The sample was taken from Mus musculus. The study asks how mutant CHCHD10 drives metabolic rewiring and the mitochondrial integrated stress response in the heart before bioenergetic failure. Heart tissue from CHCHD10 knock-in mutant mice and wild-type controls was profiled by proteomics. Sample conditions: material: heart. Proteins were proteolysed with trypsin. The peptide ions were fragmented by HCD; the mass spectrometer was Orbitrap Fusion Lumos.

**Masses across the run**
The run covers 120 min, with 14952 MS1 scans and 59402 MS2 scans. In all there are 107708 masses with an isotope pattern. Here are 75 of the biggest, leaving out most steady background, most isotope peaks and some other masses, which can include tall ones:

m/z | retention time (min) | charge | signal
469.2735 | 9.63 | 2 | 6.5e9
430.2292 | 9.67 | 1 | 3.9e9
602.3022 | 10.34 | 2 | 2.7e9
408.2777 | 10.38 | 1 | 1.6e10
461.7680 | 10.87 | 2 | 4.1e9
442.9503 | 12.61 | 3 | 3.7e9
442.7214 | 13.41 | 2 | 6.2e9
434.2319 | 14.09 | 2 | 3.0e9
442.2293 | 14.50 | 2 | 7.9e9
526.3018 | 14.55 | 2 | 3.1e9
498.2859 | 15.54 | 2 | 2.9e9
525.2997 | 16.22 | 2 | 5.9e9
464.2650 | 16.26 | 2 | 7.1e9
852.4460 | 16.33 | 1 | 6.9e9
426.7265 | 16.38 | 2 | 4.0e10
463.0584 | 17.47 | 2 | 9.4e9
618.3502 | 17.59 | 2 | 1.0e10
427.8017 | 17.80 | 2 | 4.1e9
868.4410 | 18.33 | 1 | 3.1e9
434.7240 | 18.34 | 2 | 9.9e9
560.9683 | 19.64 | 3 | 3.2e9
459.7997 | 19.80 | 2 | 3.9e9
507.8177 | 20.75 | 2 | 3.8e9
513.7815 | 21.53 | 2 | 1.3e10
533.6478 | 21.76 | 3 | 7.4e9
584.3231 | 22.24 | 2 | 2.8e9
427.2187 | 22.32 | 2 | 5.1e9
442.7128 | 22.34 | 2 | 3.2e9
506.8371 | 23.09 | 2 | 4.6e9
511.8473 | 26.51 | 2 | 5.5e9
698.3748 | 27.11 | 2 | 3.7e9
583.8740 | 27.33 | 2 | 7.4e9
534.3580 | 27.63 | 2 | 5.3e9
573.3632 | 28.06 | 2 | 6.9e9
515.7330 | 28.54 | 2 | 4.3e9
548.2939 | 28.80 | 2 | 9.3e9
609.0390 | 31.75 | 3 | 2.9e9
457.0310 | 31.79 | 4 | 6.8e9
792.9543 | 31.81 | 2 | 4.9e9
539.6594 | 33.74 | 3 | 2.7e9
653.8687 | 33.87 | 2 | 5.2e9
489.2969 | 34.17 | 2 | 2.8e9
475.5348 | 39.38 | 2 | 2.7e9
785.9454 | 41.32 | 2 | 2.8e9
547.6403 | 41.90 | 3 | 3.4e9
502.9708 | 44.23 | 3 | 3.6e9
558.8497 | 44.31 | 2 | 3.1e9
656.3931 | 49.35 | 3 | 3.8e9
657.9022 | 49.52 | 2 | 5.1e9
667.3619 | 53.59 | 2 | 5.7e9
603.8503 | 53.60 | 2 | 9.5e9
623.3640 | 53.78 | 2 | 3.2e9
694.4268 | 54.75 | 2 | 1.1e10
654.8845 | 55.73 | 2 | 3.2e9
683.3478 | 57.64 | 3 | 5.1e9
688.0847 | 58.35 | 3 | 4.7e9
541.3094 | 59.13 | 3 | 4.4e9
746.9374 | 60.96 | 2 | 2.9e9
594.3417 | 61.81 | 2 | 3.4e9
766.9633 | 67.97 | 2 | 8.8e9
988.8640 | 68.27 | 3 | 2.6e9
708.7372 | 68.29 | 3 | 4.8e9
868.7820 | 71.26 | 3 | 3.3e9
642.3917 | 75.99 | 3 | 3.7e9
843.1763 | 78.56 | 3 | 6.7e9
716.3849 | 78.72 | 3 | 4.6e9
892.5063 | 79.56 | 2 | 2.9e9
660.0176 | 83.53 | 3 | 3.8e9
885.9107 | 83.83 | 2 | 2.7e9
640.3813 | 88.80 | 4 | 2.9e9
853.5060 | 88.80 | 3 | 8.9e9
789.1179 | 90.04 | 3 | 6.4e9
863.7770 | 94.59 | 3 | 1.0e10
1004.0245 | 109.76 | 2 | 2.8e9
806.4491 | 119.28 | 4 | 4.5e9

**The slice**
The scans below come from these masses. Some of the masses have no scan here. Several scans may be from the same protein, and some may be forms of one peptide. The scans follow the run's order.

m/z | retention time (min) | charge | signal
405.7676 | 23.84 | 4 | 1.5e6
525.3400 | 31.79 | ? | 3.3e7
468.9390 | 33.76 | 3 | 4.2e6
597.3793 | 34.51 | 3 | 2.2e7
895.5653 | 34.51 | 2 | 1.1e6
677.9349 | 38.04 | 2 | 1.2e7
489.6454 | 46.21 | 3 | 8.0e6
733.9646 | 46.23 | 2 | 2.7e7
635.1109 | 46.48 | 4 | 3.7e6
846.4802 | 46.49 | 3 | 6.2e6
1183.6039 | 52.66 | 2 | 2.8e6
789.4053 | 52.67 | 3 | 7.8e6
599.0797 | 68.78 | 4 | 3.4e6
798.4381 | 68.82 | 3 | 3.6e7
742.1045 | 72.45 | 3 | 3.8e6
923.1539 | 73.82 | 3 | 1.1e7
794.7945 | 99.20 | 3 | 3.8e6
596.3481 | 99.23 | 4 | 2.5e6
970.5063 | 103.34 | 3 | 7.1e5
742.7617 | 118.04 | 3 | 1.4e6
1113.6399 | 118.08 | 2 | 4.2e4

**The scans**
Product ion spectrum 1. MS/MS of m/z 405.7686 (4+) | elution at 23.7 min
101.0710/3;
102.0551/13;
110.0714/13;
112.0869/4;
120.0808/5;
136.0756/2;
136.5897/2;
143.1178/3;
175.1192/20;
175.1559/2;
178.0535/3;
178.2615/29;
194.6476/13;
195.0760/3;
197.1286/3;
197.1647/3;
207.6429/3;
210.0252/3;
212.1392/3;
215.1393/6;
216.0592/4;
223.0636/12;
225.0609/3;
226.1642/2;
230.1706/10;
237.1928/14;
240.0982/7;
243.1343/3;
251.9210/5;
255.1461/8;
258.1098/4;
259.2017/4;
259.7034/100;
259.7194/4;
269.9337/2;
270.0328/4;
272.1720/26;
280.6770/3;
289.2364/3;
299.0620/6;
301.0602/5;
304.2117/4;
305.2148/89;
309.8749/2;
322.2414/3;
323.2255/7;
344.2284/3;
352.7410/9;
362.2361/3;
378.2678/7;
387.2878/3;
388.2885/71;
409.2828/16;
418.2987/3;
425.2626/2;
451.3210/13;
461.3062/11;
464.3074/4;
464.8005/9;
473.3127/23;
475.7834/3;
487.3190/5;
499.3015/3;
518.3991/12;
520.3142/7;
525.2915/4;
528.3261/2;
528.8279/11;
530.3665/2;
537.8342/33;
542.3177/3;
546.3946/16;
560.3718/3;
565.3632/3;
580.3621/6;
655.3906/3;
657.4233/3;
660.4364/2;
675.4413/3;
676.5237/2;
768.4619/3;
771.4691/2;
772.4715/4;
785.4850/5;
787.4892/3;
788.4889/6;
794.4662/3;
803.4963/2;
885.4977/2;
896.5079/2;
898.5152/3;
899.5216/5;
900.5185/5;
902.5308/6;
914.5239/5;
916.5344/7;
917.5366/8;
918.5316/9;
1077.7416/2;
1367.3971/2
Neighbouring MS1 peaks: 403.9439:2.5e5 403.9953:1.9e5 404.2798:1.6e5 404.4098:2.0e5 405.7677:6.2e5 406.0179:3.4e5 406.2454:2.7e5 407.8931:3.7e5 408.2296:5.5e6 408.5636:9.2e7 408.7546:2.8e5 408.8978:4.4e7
Shortlist:
- K(+304.21)LEQLK(+304.21)PR (strong, 90%)
What each peak is:
305.21 tag ion
537.83 y6²⁺
272.17 y2
473.31 y5²⁺
175.12 y1
546.39 b2
409.28 y4²⁺
102.06 imm(E)
518.40 a2
528.83 y6-H2O²⁺
464.80 y5-NH3²⁺
352.74 y3²⁺
255.15 y2-NH3
785.49 b4-H2O
112.09 imm(R-NH3)
675.44 b3
344.23 y3-NH3²⁺
101.07 imm(Q)
657.42 b3-H2O
803.50 b4
136.59 y2²⁺

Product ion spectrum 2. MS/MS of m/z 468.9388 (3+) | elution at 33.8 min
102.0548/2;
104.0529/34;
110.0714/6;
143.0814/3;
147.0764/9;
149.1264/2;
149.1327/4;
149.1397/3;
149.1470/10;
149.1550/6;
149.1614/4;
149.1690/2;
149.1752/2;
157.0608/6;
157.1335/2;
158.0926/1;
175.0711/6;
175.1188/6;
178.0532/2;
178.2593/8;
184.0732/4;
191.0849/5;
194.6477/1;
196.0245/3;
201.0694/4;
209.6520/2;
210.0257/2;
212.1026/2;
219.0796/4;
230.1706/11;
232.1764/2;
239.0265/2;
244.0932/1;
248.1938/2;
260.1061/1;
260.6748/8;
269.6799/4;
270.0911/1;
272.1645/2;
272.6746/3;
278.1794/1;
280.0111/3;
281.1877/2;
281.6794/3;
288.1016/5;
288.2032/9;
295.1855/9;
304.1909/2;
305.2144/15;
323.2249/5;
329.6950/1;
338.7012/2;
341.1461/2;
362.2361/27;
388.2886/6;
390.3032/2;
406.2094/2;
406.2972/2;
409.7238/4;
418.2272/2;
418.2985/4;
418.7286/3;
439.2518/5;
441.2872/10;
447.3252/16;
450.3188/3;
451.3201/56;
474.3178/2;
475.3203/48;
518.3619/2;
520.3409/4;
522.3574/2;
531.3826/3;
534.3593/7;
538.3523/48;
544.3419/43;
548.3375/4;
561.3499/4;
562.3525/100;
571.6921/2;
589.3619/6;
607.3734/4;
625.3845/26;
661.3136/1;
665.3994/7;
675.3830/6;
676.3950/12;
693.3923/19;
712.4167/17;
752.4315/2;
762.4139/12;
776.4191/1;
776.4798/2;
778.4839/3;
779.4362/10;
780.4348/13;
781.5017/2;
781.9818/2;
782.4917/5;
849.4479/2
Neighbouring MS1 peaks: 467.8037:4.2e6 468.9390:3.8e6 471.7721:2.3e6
Shortlist:
- (+304.21)-GISMSSSK(+304.21) (very strong, 99%)
What each peak is:
562.35 b3
451.32 y1
538.35 y2
475.32 b2
544.34 b3-H2O
104.05 imm(M)
362.24 b1
625.38 y3
693.39 b4
712.42 y4
447.33 a2
305.21 tag ion
762.41 b5-H2O
147.08 internal SS-CO
260.67 y2-H2O²⁺
665.40 a4
534.36 a3
157.06 internal SS-H2O
675.38 b4-H2O
175.07 internal SS
191.08 internal SM-CO
269.68 y2²⁺
201.07 internal SM-H2O
520.34 y2-H2O
607.37 y3-H2O
219.08 internal SM
849.45 b6-H2O
304.19 y3-H2O²⁺

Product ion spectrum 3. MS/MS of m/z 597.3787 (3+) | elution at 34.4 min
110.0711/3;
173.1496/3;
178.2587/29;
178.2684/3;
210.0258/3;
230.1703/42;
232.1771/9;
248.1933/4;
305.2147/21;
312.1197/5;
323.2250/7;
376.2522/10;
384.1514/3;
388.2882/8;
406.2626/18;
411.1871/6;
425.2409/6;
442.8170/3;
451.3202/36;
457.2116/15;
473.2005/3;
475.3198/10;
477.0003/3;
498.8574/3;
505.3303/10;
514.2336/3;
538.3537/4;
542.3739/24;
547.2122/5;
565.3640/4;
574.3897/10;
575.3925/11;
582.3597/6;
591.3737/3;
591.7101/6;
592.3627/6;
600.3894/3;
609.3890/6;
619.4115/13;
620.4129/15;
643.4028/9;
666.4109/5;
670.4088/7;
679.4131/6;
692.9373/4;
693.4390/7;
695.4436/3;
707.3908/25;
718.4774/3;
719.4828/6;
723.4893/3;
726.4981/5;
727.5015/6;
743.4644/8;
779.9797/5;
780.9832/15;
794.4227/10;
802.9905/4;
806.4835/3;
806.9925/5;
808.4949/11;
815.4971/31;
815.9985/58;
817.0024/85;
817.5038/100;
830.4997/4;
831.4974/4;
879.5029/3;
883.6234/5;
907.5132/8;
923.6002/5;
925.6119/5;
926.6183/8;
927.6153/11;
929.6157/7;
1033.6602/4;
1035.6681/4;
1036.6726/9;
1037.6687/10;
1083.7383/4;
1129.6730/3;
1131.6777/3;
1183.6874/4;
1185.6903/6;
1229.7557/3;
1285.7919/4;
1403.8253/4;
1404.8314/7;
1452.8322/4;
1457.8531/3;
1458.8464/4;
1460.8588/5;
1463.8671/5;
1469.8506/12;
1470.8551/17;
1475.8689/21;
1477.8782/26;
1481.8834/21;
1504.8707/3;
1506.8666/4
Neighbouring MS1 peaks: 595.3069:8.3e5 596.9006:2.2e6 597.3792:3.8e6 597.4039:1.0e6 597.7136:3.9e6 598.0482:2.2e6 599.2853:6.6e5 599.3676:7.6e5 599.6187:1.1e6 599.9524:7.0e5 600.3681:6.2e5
Shortlist:
- (+304.21)-TVSDSIK(+304.21)K(+304.21) (very strong, 99%)
What each peak is:
451.32 y1
707.39 b4
542.37 y4²⁺
305.21 tag ion
406.26 b1
794.42 b5
505.33 b2
643.40 y6²⁺
907.51 b6
670.41 b7²⁺
693.44 y7²⁺ M+1
592.36 b3
591.71 precursor-H2O³⁺ M+1
883.62 y2
692.94 y7²⁺
1083.74 y4
1285.79 y6
591.37 precursor-H2O³⁺
498.86 y3²⁺

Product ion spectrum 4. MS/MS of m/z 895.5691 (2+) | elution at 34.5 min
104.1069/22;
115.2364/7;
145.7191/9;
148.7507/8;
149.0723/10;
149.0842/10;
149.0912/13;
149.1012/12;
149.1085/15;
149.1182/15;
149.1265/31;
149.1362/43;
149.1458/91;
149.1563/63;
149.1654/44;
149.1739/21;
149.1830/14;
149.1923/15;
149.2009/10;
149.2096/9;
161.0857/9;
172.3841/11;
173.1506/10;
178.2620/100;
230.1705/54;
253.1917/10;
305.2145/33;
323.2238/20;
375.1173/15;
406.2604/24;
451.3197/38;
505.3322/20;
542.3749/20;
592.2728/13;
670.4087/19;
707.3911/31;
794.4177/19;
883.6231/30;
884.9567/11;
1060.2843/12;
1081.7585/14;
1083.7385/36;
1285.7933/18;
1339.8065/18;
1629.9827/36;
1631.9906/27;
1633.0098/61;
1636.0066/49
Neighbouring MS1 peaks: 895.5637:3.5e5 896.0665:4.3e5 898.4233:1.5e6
The same neutral mass as scan 3, in a different charge state and at about the same time. The peaks in common include that scan's b4, b5, b7²⁺, y1, y2, y4, y4²⁺ and y6.
Shortlist:
- (+304.21)-TVSDSIK(+304.21)K(+304.21) (very strong, 99%)
What each peak is:
451.32 y1
1083.74 y4
305.21 tag ion
707.39 b4
883.62 y2
406.26 b1
542.37 y4²⁺
505.33 b2
670.41 b7²⁺
794.42 b5
1339.81 b7
1285.79 y6

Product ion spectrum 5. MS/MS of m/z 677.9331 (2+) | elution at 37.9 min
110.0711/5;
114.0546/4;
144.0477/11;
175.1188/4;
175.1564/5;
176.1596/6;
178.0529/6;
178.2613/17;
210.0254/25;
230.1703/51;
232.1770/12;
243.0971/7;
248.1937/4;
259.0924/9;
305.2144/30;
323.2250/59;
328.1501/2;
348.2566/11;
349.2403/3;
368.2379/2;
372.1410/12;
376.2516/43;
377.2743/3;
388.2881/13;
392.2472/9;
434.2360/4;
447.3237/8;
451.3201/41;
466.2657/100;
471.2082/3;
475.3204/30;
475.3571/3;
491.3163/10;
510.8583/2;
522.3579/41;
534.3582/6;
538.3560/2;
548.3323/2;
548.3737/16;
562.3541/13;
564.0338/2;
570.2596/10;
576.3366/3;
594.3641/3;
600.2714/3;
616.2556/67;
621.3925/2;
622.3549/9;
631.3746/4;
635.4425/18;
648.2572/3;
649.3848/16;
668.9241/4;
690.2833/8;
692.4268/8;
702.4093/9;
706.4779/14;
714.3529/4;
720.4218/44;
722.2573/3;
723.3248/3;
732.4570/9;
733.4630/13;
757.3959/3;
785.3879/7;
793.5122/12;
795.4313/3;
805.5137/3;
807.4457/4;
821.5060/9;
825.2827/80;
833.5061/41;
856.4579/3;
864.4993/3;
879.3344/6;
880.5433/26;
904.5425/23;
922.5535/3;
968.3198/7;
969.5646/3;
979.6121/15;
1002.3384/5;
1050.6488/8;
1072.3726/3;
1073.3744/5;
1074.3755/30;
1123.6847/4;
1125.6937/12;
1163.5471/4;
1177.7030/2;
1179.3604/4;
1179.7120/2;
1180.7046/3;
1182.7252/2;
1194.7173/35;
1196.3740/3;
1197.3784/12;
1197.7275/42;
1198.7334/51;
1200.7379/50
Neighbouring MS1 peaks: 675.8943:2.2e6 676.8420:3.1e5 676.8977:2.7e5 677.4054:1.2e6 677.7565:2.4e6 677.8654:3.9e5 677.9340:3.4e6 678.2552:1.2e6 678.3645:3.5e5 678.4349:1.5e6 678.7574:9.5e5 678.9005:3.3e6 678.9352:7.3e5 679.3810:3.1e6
Shortlist:
- (+304.21)-AVSSAIAK(+304.21) (very strong, 99%)
What each peak is:
720.42 b5
376.25 b1
522.36 y2
451.32 y1
833.51 b6
475.32 b2
305.21 tag ion
880.54 y6
904.54 b7
635.44 y3
649.38 b4
979.61 y7
706.48 y4
562.35 b3
793.51 y5
348.26 a1
702.41 b5-H2O
447.32 a2
692.43 a5
534.36 a3
668.92 precursor-H2O²⁺
631.37 b4-H2O
805.51 a6
621.39 a4

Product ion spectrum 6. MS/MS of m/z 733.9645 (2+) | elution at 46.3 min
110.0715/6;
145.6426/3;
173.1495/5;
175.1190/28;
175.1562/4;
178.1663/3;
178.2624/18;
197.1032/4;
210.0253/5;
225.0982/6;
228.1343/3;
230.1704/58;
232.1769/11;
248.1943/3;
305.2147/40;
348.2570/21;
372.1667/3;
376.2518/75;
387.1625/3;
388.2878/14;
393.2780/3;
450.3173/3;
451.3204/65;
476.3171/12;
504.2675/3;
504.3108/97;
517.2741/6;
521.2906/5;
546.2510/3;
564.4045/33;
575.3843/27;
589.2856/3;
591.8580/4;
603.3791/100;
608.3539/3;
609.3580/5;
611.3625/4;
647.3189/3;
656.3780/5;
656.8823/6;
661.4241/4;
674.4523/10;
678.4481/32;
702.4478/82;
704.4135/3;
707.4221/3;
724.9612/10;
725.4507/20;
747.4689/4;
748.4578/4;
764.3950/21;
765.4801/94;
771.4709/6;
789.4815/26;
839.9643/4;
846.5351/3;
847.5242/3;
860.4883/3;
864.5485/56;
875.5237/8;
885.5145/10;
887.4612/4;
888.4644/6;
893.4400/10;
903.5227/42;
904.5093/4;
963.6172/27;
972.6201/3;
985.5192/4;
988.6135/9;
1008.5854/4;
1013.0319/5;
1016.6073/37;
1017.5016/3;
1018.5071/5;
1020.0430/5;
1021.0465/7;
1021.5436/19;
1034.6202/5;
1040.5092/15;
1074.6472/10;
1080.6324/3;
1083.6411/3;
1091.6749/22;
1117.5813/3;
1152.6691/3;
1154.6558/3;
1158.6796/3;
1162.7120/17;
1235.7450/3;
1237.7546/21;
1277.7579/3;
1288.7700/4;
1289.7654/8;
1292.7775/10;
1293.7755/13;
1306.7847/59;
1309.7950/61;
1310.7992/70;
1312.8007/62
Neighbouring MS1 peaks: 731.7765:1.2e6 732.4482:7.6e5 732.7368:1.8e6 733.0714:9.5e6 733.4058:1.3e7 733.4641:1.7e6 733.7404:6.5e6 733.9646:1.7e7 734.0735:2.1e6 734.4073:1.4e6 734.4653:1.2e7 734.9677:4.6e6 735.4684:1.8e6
Shortlist:
- (+304.21)-AQVVSNLK(+304.21) (very strong, 99%)
What each peak is:
603.38 b3
504.31 b2
765.48 y4
702.45 b4
376.25 b1
451.32 y1
864.55 y5
903.52 b6
305.21 tag ion
1016.61 b7
564.40 y2
678.45 y3
963.62 y6
575.38 a3
789.48 b5
1091.67 y7
348.26 a1
725.45 precursor-NH3²⁺
476.32 a2
724.96 precursor-H2O²⁺
674.45 a4
885.51 b6-H2O
1074.65 y7-NH3
988.61 a7
875.52 a6
771.47 b5-H2O
661.42 y3-NH3
748.46 y4-NH3
747.47 y4-H2O
228.13 internal QV
846.54 y5-H2O
847.52 y5-NH3

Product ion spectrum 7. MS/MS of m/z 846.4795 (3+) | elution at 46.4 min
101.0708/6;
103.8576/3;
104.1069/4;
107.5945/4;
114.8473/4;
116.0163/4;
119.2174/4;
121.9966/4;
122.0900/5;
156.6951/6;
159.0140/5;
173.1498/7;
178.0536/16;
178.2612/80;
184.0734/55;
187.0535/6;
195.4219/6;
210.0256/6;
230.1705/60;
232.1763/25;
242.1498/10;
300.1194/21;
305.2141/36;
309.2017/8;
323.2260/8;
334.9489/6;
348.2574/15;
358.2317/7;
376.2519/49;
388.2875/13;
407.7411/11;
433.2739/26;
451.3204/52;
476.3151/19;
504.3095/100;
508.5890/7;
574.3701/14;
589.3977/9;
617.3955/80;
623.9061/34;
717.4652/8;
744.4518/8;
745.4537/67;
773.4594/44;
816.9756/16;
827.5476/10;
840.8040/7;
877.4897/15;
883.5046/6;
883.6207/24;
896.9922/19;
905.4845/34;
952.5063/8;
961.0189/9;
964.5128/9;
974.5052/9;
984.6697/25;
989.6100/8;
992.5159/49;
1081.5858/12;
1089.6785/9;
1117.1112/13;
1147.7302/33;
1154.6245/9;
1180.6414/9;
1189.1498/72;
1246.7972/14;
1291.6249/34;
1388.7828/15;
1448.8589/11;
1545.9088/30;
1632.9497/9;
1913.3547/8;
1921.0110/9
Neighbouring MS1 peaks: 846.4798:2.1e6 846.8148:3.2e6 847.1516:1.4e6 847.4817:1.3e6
Shortlist:
- (+304.21)-AGALQC(+57.02)SPSDVYTK(+304.21)K(+304.21) (very strong, 99%)
What each peak is:
504.31 b3
617.40 b4
745.45 b5
451.32 y1
992.52 b7
376.25 b1
773.46 y8²⁺
305.21 tag ion
623.91 y5²⁺
1291.62 b10
905.48 b6
1147.73 y4
1545.91 y8
433.27 b2
984.67 y3
883.62 y2
300.12 internal PSD
896.99 y10²⁺
476.32 a3
816.98 y9²⁺
877.49 a6
348.26 a1
1246.80 y5
574.37 y4²⁺
1081.59 y14²⁺
1448.86 y7
242.15 internal LQ
961.02 y11²⁺
1632.95 y9
589.40 a4
974.51 b7-H2O
952.51 y11-NH3²⁺
840.80 precursor-NH3³⁺
101.07 imm(Q)

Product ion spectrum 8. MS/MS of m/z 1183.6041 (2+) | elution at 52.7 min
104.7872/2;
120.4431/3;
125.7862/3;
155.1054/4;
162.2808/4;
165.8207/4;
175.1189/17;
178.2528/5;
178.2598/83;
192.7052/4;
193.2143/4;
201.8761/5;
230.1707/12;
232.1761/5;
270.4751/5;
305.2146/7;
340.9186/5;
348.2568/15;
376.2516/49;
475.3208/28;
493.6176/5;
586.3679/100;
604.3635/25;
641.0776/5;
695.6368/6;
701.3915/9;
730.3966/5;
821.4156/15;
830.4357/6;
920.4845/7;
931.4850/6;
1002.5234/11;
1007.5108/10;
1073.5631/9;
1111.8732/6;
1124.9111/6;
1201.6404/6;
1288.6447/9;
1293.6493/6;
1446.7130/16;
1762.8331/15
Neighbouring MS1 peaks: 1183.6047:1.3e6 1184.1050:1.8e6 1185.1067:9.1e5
Shortlist:
- (+304.21)-AVEGC(+57.02)VSASQAATEDGQLLR (very strong, 99%)
What each peak is:
586.37 y5
376.25 b1
475.32 b2
604.36 b3
175.12 y1
1446.71 y14
1762.83 y17
348.26 a1
821.42 b5
1002.52 y9
1007.51 b7
701.39 y6
1073.56 y10
1288.64 y12
305.21 tag ion
920.48 b6
931.49 y8
1293.65 b10
830.44 y7

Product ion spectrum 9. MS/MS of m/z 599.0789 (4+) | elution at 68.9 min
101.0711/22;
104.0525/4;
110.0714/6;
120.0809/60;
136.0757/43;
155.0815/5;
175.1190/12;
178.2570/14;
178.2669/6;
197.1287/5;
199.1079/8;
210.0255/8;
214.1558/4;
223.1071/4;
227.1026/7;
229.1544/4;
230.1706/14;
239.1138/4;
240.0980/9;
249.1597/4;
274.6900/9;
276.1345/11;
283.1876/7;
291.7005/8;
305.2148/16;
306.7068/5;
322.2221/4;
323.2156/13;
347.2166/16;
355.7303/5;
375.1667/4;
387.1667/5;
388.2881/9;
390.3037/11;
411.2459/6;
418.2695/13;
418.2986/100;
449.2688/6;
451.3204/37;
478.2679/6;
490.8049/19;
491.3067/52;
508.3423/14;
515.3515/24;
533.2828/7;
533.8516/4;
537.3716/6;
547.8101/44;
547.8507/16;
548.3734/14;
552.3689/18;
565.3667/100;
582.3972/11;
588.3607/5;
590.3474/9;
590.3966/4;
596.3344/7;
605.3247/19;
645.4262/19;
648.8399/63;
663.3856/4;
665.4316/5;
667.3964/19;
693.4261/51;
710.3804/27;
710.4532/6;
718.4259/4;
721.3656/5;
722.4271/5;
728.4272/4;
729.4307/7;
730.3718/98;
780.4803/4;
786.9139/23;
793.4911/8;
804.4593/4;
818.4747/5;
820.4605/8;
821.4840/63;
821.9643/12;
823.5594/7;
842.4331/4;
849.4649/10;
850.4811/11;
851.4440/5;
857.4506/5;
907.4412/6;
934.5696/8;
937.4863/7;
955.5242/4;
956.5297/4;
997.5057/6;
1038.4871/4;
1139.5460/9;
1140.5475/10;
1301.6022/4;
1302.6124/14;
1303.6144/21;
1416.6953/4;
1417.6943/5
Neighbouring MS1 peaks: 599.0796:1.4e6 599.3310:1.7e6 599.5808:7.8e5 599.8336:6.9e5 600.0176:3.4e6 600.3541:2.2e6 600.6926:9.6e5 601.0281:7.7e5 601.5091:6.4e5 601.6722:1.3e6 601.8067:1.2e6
Shortlist:
- (+304.21)-LFQQIYSDGSDEVK(+304.21)R (very strong, 99%)
What each peak is:
565.37 b2
418.30 b1
730.37 y10²⁺
648.84 y9²⁺
821.48 b4
120.08 imm(F)
693.43 b3
547.81 y7²⁺
136.08 imm(Y)
786.91 y11²⁺
101.07 imm(Q)
605.32 y8²⁺
305.21 tag ion
418.27 y4²⁺
175.12 y1
390.30 a1
276.13 internal FQ
793.49 a4
934.57 b5
537.37 a2
721.37 y10-H2O²⁺
665.43 a3
590.40 y2-NH3
804.46 b4-NH3
842.43 y12-NH3²⁺

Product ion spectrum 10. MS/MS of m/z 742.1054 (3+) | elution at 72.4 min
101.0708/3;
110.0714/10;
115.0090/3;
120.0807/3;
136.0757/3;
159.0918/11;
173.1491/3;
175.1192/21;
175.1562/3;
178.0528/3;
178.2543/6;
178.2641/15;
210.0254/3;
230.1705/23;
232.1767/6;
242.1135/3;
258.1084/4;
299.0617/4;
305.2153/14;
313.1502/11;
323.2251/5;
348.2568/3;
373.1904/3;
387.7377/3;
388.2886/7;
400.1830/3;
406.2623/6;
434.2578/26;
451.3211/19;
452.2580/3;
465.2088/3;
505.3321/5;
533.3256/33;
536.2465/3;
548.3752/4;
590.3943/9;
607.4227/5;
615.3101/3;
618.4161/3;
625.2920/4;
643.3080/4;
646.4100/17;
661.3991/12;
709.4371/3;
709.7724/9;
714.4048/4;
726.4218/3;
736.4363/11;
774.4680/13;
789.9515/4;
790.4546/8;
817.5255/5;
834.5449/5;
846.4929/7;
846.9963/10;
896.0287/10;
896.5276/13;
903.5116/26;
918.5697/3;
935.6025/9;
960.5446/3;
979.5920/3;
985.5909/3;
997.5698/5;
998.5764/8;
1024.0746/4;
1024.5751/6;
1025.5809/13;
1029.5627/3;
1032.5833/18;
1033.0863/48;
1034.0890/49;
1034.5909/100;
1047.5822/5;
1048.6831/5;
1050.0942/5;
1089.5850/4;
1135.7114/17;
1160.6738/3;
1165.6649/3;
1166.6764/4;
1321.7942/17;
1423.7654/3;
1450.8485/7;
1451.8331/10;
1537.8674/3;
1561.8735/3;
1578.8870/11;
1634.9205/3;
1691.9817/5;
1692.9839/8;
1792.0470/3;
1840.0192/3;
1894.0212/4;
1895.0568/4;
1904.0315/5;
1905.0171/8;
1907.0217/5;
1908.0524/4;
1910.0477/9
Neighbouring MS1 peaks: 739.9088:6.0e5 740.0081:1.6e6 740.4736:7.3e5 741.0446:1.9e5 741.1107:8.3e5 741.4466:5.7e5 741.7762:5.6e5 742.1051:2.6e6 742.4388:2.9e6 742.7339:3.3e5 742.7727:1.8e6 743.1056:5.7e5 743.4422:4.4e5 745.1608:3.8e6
Shortlist:
- (+304.21)-EVIQEWSLTNIK(+304.21)R (very strong, 99%)
What each peak is:
533.33 b2
903.51 b5
434.26 b1
175.12 y1
646.41 b3
1135.71 y7
1321.79 y8
305.22 tag ion
774.47 b4
896.53 y12²⁺ M+1
661.40 y8²⁺
159.09 imm(W)
1578.89 y10
736.44 precursor-NH3³⁺
896.03 y12²⁺
847.00 y11²⁺ M+1
935.60 y5
590.39 y2-NH3
1692.98 y11 M+1
790.45 y10²⁺ M+1
1450.85 y9
846.49 y11²⁺
406.26 a1
505.33 a2
1691.98 y11
834.54 y4
607.42 y2
1048.68 y6
817.53 y4-NH3
789.95 y10²⁺
1089.59 b6
618.42 a3
101.07 imm(Q)
918.57 y5-NH3
1561.87 y10-NH3

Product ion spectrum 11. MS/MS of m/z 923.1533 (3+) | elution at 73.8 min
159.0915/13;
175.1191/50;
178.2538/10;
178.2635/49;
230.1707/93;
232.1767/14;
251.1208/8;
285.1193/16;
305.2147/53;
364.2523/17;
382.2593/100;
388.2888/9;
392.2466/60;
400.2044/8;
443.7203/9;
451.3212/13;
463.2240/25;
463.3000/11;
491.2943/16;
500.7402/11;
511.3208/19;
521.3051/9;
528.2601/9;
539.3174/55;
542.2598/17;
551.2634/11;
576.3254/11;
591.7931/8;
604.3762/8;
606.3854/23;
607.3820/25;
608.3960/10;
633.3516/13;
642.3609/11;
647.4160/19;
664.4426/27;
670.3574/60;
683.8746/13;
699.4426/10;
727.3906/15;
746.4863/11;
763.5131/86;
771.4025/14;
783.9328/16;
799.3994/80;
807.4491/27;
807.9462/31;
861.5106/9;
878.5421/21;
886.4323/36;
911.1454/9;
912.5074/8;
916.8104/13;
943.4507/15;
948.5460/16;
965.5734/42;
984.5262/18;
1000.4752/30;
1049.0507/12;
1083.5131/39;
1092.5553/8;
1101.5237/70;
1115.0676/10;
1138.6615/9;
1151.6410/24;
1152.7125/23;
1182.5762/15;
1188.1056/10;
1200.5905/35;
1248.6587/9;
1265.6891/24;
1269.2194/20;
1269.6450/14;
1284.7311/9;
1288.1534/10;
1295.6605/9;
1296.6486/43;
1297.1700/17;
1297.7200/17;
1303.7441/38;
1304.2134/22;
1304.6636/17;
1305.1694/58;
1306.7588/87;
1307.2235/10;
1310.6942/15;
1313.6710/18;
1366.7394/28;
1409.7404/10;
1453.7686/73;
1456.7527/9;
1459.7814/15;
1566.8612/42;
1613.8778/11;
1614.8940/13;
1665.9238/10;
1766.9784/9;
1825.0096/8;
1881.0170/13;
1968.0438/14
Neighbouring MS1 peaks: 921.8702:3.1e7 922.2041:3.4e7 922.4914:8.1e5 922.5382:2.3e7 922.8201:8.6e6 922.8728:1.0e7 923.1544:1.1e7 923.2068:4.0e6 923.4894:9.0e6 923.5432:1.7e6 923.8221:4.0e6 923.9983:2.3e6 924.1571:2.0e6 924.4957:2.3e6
Shortlist:
- (+304.21)-SFMESGGTVLSTNWSDVGK(+304.21)R selected as M+1 (very strong, 99%)
What each peak is:
382.26 y4²⁺
763.51 y4
799.40 b4
1453.77 y10
1101.52 b8
392.25 b1
670.36 b3
539.32 b2
305.21 tag ion
175.12 y1
1566.86 y11
965.57 y6
1083.51 b8-H2O
886.43 b5
1200.59 b9
1000.48 b7
1366.74 y9
664.44 y3
1151.64 y7
1265.69 y8
878.54 y5
647.42 y3-NH3
511.32 a2
984.53 y16²⁺
1313.67 b10
364.25 a1
783.93 y11²⁺
948.55 y6-NH3
943.45 b6
727.39 y10²⁺
1182.58 b9-H2O
771.40 a4
1968.04 y16
683.87 y9²⁺
633.35 y8²⁺
916.81 precursor-H2O³⁺
1881.02 y15
159.09 imm(W)
1049.05 y17²⁺
746.49 y4-NH3
576.33 y7²⁺
642.36 a3
1288.15 b19-NH3²⁺
1665.92 y12
1188.11 y19²⁺
1295.66 b10-H2O
1766.98 y13
521.31 b2-H2O
1248.66 y8-NH3
861.51 y5-NH3
912.51 y14²⁺

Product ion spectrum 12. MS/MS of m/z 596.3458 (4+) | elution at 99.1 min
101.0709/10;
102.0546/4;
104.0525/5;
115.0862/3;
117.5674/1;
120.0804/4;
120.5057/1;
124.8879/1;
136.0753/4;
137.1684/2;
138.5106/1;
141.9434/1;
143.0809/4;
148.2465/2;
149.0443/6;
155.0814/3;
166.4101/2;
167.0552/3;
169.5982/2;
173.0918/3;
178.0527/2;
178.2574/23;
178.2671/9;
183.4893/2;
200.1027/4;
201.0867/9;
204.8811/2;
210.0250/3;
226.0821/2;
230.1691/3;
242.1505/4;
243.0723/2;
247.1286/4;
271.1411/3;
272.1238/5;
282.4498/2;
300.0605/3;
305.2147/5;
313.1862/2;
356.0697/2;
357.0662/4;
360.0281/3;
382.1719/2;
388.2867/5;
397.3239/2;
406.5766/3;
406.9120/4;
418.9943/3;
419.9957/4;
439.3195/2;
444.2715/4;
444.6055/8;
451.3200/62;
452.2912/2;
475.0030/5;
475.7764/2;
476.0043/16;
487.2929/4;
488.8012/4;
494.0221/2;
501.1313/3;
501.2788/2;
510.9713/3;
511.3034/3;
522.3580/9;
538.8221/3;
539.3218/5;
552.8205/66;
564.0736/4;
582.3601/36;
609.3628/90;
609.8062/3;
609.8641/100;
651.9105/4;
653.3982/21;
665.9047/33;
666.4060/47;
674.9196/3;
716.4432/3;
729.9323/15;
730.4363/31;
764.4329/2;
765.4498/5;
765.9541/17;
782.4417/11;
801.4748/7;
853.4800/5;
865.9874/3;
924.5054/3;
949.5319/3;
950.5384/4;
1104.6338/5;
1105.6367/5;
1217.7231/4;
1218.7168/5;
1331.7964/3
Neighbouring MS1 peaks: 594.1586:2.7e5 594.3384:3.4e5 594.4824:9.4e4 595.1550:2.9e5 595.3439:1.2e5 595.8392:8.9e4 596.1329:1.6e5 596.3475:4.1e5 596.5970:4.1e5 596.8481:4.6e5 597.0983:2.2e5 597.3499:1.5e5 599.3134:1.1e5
Shortlist:
- (+304.21)-RVAGSVTELIQAAEAMK(+304.21) (very strong, 99%)
What each peak is:
609.86 b9²⁺ M+1
609.36 b9²⁺
552.82 b8²⁺
451.32 y1
666.41 b10²⁺ M+1
582.36 y2
665.90 b10²⁺
653.40 y3
729.93 b11²⁺
782.44 y4
101.07 imm(Q)
201.09 internal AE
1218.72 b9 M+1
272.12 internal AAE
104.05 imm(M)
853.48 y5
305.21 tag ion
1105.64 b8 M+1
1104.63 b8
765.45 b12²⁺
242.15 internal IQ
143.08 internal AA
1217.72 b9
200.10 internal QA
102.05 imm(E)
115.09 internal AA-CO
271.14 internal QAA
173.09 internal AE-CO
764.43 y4-H2O
313.19 internal IQA

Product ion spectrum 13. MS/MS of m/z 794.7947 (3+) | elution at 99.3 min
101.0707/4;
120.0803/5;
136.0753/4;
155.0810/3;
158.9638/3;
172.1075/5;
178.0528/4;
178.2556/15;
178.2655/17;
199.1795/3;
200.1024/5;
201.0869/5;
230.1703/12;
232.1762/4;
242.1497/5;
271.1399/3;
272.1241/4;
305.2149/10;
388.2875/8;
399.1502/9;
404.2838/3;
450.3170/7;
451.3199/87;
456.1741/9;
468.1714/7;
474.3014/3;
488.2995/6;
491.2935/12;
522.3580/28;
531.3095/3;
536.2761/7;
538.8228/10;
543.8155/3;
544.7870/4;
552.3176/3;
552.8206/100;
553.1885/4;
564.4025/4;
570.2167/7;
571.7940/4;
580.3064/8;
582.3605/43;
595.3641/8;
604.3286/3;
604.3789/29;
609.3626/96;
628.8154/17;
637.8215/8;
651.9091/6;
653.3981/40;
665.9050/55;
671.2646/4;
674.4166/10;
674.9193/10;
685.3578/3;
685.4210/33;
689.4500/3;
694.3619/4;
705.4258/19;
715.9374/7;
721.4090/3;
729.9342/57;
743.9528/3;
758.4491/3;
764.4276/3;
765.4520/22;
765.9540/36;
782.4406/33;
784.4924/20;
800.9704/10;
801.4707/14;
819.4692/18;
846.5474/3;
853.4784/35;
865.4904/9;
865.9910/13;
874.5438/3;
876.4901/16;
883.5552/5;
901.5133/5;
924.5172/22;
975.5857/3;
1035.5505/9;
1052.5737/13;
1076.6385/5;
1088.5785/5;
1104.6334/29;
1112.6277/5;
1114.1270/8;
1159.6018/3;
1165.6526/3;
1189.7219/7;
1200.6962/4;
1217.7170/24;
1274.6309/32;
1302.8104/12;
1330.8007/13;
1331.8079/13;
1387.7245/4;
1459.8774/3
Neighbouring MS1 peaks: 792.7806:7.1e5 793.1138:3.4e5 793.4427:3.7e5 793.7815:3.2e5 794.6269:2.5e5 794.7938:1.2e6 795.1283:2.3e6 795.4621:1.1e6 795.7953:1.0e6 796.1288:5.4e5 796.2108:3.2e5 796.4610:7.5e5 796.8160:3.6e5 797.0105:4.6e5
The same neutral mass as scan 12, at another charge and at about the same time. The peaks in common include that scan's b10²⁺, b11²⁺, b12²⁺, y1, y2, y3, y4 and y5.
Shortlist:
- (+304.21)-RVAGSVTELIQAAEAMK(+304.21) (very strong, 99%)
What each peak is:
552.82 b8²⁺
609.36 b9²⁺
451.32 y1
729.93 b11²⁺
665.91 b10²⁺
582.36 y2
653.40 y3
765.95 b12²⁺ M+1
853.48 y5
782.44 y4
1104.63 b8
1217.72 b9
765.45 b12²⁺
924.52 y6
801.47 b13²⁺ M+1
1331.81 b10 M+1
1052.57 y7
1330.80 b10
865.99 b14²⁺ M+1
1302.81 a10
800.97 b13²⁺
305.21 tag ion
865.49 b14²⁺
1035.55 y7-NH3
1189.72 a9
488.30 b7²⁺
242.15 internal IQ
1076.64 a8
200.10 internal QA
201.09 internal AE
172.11 internal QA-CO
101.07 imm(Q)
272.12 internal AAE
1200.70 b9-NH3
846.55 a6
1165.65 y8
271.14 internal QAA
758.45 b5-NH3
975.59 b7
874.54 b6
764.43 y4-H2O
543.82 b8-H2O²⁺

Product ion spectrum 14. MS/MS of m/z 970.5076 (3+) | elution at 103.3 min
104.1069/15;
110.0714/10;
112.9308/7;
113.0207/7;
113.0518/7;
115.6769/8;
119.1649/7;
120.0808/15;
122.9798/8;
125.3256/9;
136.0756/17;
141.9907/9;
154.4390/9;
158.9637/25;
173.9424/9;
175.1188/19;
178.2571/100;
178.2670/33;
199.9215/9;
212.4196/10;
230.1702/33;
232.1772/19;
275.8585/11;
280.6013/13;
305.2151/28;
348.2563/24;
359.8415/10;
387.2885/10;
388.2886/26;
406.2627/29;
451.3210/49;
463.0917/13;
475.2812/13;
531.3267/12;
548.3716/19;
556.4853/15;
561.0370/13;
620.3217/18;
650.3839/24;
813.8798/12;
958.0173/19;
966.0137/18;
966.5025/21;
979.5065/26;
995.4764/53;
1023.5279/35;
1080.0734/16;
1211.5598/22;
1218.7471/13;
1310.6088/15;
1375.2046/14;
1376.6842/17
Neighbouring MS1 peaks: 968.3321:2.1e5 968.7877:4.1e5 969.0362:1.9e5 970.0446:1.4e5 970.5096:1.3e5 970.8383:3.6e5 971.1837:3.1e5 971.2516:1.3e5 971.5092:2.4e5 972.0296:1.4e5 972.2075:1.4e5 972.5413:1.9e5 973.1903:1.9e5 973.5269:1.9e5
Shortlist:
- (+304.21)-TIMVDDSK(+304.21)TVTDMLMTIC(+57.02)AR (very strong, 99%)
What each peak is:
995.48 y8
1023.53 b13²⁺
406.26 b1
305.22 tag ion
979.51 b6
650.38 b3
1211.56 y10
958.02 b12²⁺
175.12 y1
966.01 y14²⁺
620.32 y5
1080.07 b14²⁺
1310.61 y11

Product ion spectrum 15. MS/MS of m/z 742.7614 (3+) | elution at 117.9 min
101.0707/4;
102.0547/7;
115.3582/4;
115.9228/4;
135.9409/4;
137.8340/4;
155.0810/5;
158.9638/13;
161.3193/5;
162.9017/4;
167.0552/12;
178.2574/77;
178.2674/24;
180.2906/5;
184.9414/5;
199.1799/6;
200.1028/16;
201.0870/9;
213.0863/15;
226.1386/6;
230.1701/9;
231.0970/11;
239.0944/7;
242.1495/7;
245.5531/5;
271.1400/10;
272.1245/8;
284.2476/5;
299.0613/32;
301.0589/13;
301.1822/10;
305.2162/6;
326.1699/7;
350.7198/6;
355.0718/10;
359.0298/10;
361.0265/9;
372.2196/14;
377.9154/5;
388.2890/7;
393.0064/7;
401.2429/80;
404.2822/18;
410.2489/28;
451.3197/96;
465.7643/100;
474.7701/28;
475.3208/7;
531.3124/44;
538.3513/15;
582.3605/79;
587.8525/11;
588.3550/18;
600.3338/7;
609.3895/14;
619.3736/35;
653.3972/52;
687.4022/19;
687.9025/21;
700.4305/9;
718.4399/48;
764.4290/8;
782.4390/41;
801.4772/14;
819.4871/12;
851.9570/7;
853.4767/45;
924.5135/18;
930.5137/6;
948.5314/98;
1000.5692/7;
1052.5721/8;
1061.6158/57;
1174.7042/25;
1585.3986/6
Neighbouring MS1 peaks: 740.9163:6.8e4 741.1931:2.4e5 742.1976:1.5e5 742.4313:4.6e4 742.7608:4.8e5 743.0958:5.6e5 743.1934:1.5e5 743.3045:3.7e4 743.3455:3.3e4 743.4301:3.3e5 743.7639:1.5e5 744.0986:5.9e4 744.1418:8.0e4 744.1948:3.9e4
Against scan 12, this peptide measures about 156.09 Da lighter. Shared peaks include that scan's y1, y2, y3, y4 and y5. Shifted by that mass: scan 12's b8 to 948.53 (b7 here), b9 to 1061.62 (b8 here).
Shortlist:
- (+304.21)-VAGSVTELIQAAEAMK(+304.21) (very strong, 99%)
What each peak is:
948.53 b7
451.32 y1
582.36 y2
1061.62 b8
653.40 y3
718.44 b5
853.48 y5
782.44 y4
619.37 b4
1174.70 b9
404.28 b1
924.51 y6
200.10 internal QA
213.09 internal TE-H2O
801.48 b6-H2O
819.49 b6
231.10 internal TE
271.14 internal QAA
700.43 b5-H2O
201.09 internal AE
764.43 y4-H2O
272.12 internal AAE
1052.57 y7
475.32 b2
102.05 imm(E)
242.15 internal IQ
305.22 tag ion
930.51 b7-H2O
101.07 imm(Q)

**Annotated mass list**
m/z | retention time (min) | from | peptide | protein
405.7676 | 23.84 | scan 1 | K(+304.21)LEQLK(+304.21)PR | Tln1 (or a close relative)
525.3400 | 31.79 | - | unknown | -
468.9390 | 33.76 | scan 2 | (+304.21)-GISMSSSK(+304.21) | Tln1
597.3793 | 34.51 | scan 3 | (+304.21)-TVSDSIK(+304.21)K(+304.21) | Tln1
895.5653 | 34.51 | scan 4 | (+304.21)-TVSDSIK(+304.21)K(+304.21) | Tln1
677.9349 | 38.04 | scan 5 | (+304.21)-AVSSAIAK(+304.21) | Tln1
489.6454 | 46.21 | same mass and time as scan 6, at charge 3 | (+304.21)-AQVVSNLK(+304.21) | Tln1
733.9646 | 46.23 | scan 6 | (+304.21)-AQVVSNLK(+304.21) | Tln1
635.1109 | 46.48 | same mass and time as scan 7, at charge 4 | (+304.21)-AGALQC(+57.02)SPSDVYTK(+304.21)K(+304.21) | Tln1
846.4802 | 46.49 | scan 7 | (+304.21)-AGALQC(+57.02)SPSDVYTK(+304.21)K(+304.21) | Tln1
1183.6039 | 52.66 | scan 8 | (+304.21)-AVEGC(+57.02)VSASQAATEDGQLLR | Tln1
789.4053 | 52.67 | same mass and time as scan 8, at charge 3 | (+304.21)-AVEGC(+57.02)VSASQAATEDGQLLR | Tln1
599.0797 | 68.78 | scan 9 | (+304.21)-LFQQIYSDGSDEVK(+304.21)R | Sugt1
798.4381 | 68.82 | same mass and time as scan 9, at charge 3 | (+304.21)-LFQQIYSDGSDEVK(+304.21)R | Sugt1
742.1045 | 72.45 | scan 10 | (+304.21)-EVIQEWSLTNIK(+304.21)R | Tln1
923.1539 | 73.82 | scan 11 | (+304.21)-SFMESGGTVLSTNWSDVGK(+304.21)R selected as M+1 | Sugt1
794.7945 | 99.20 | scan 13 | (+304.21)-RVAGSVTELIQAAEAMK(+304.21) | Tln1
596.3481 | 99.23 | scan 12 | (+304.21)-RVAGSVTELIQAAEAMK(+304.21) | Tln1
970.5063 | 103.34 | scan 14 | (+304.21)-TIMVDDSK(+304.21)TVTDMLMTIC(+57.02)AR | Tln1
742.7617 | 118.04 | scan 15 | (+304.21)-VAGSVTELIQAAEAMK(+304.21) | Tln1
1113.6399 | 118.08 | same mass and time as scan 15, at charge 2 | (+304.21)-VAGSVTELIQAAEAMK(+304.21) | Tln1

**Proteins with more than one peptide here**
- Scans 1, 2, 3, 4, 5, 6, 7, 8, 10, 12, 13, 14 and 15: 11 peptides of Talin-1 (Tln1, P26039). These scans cover residues 99-118, 346-358, 746-765, 1097-1104, 1299-1314, 1639-1646, 1934-1948, 2275-2291 and 2322-2329 of its 2541 residues. 1 of the peptides could also come from a close relative.
- Scans 9 and 11: 2 peptides of Protein SGT1 homolog (Sugt1, Q9CX34). These scans cover residues 283-297 and 302-321 of its 336 residues.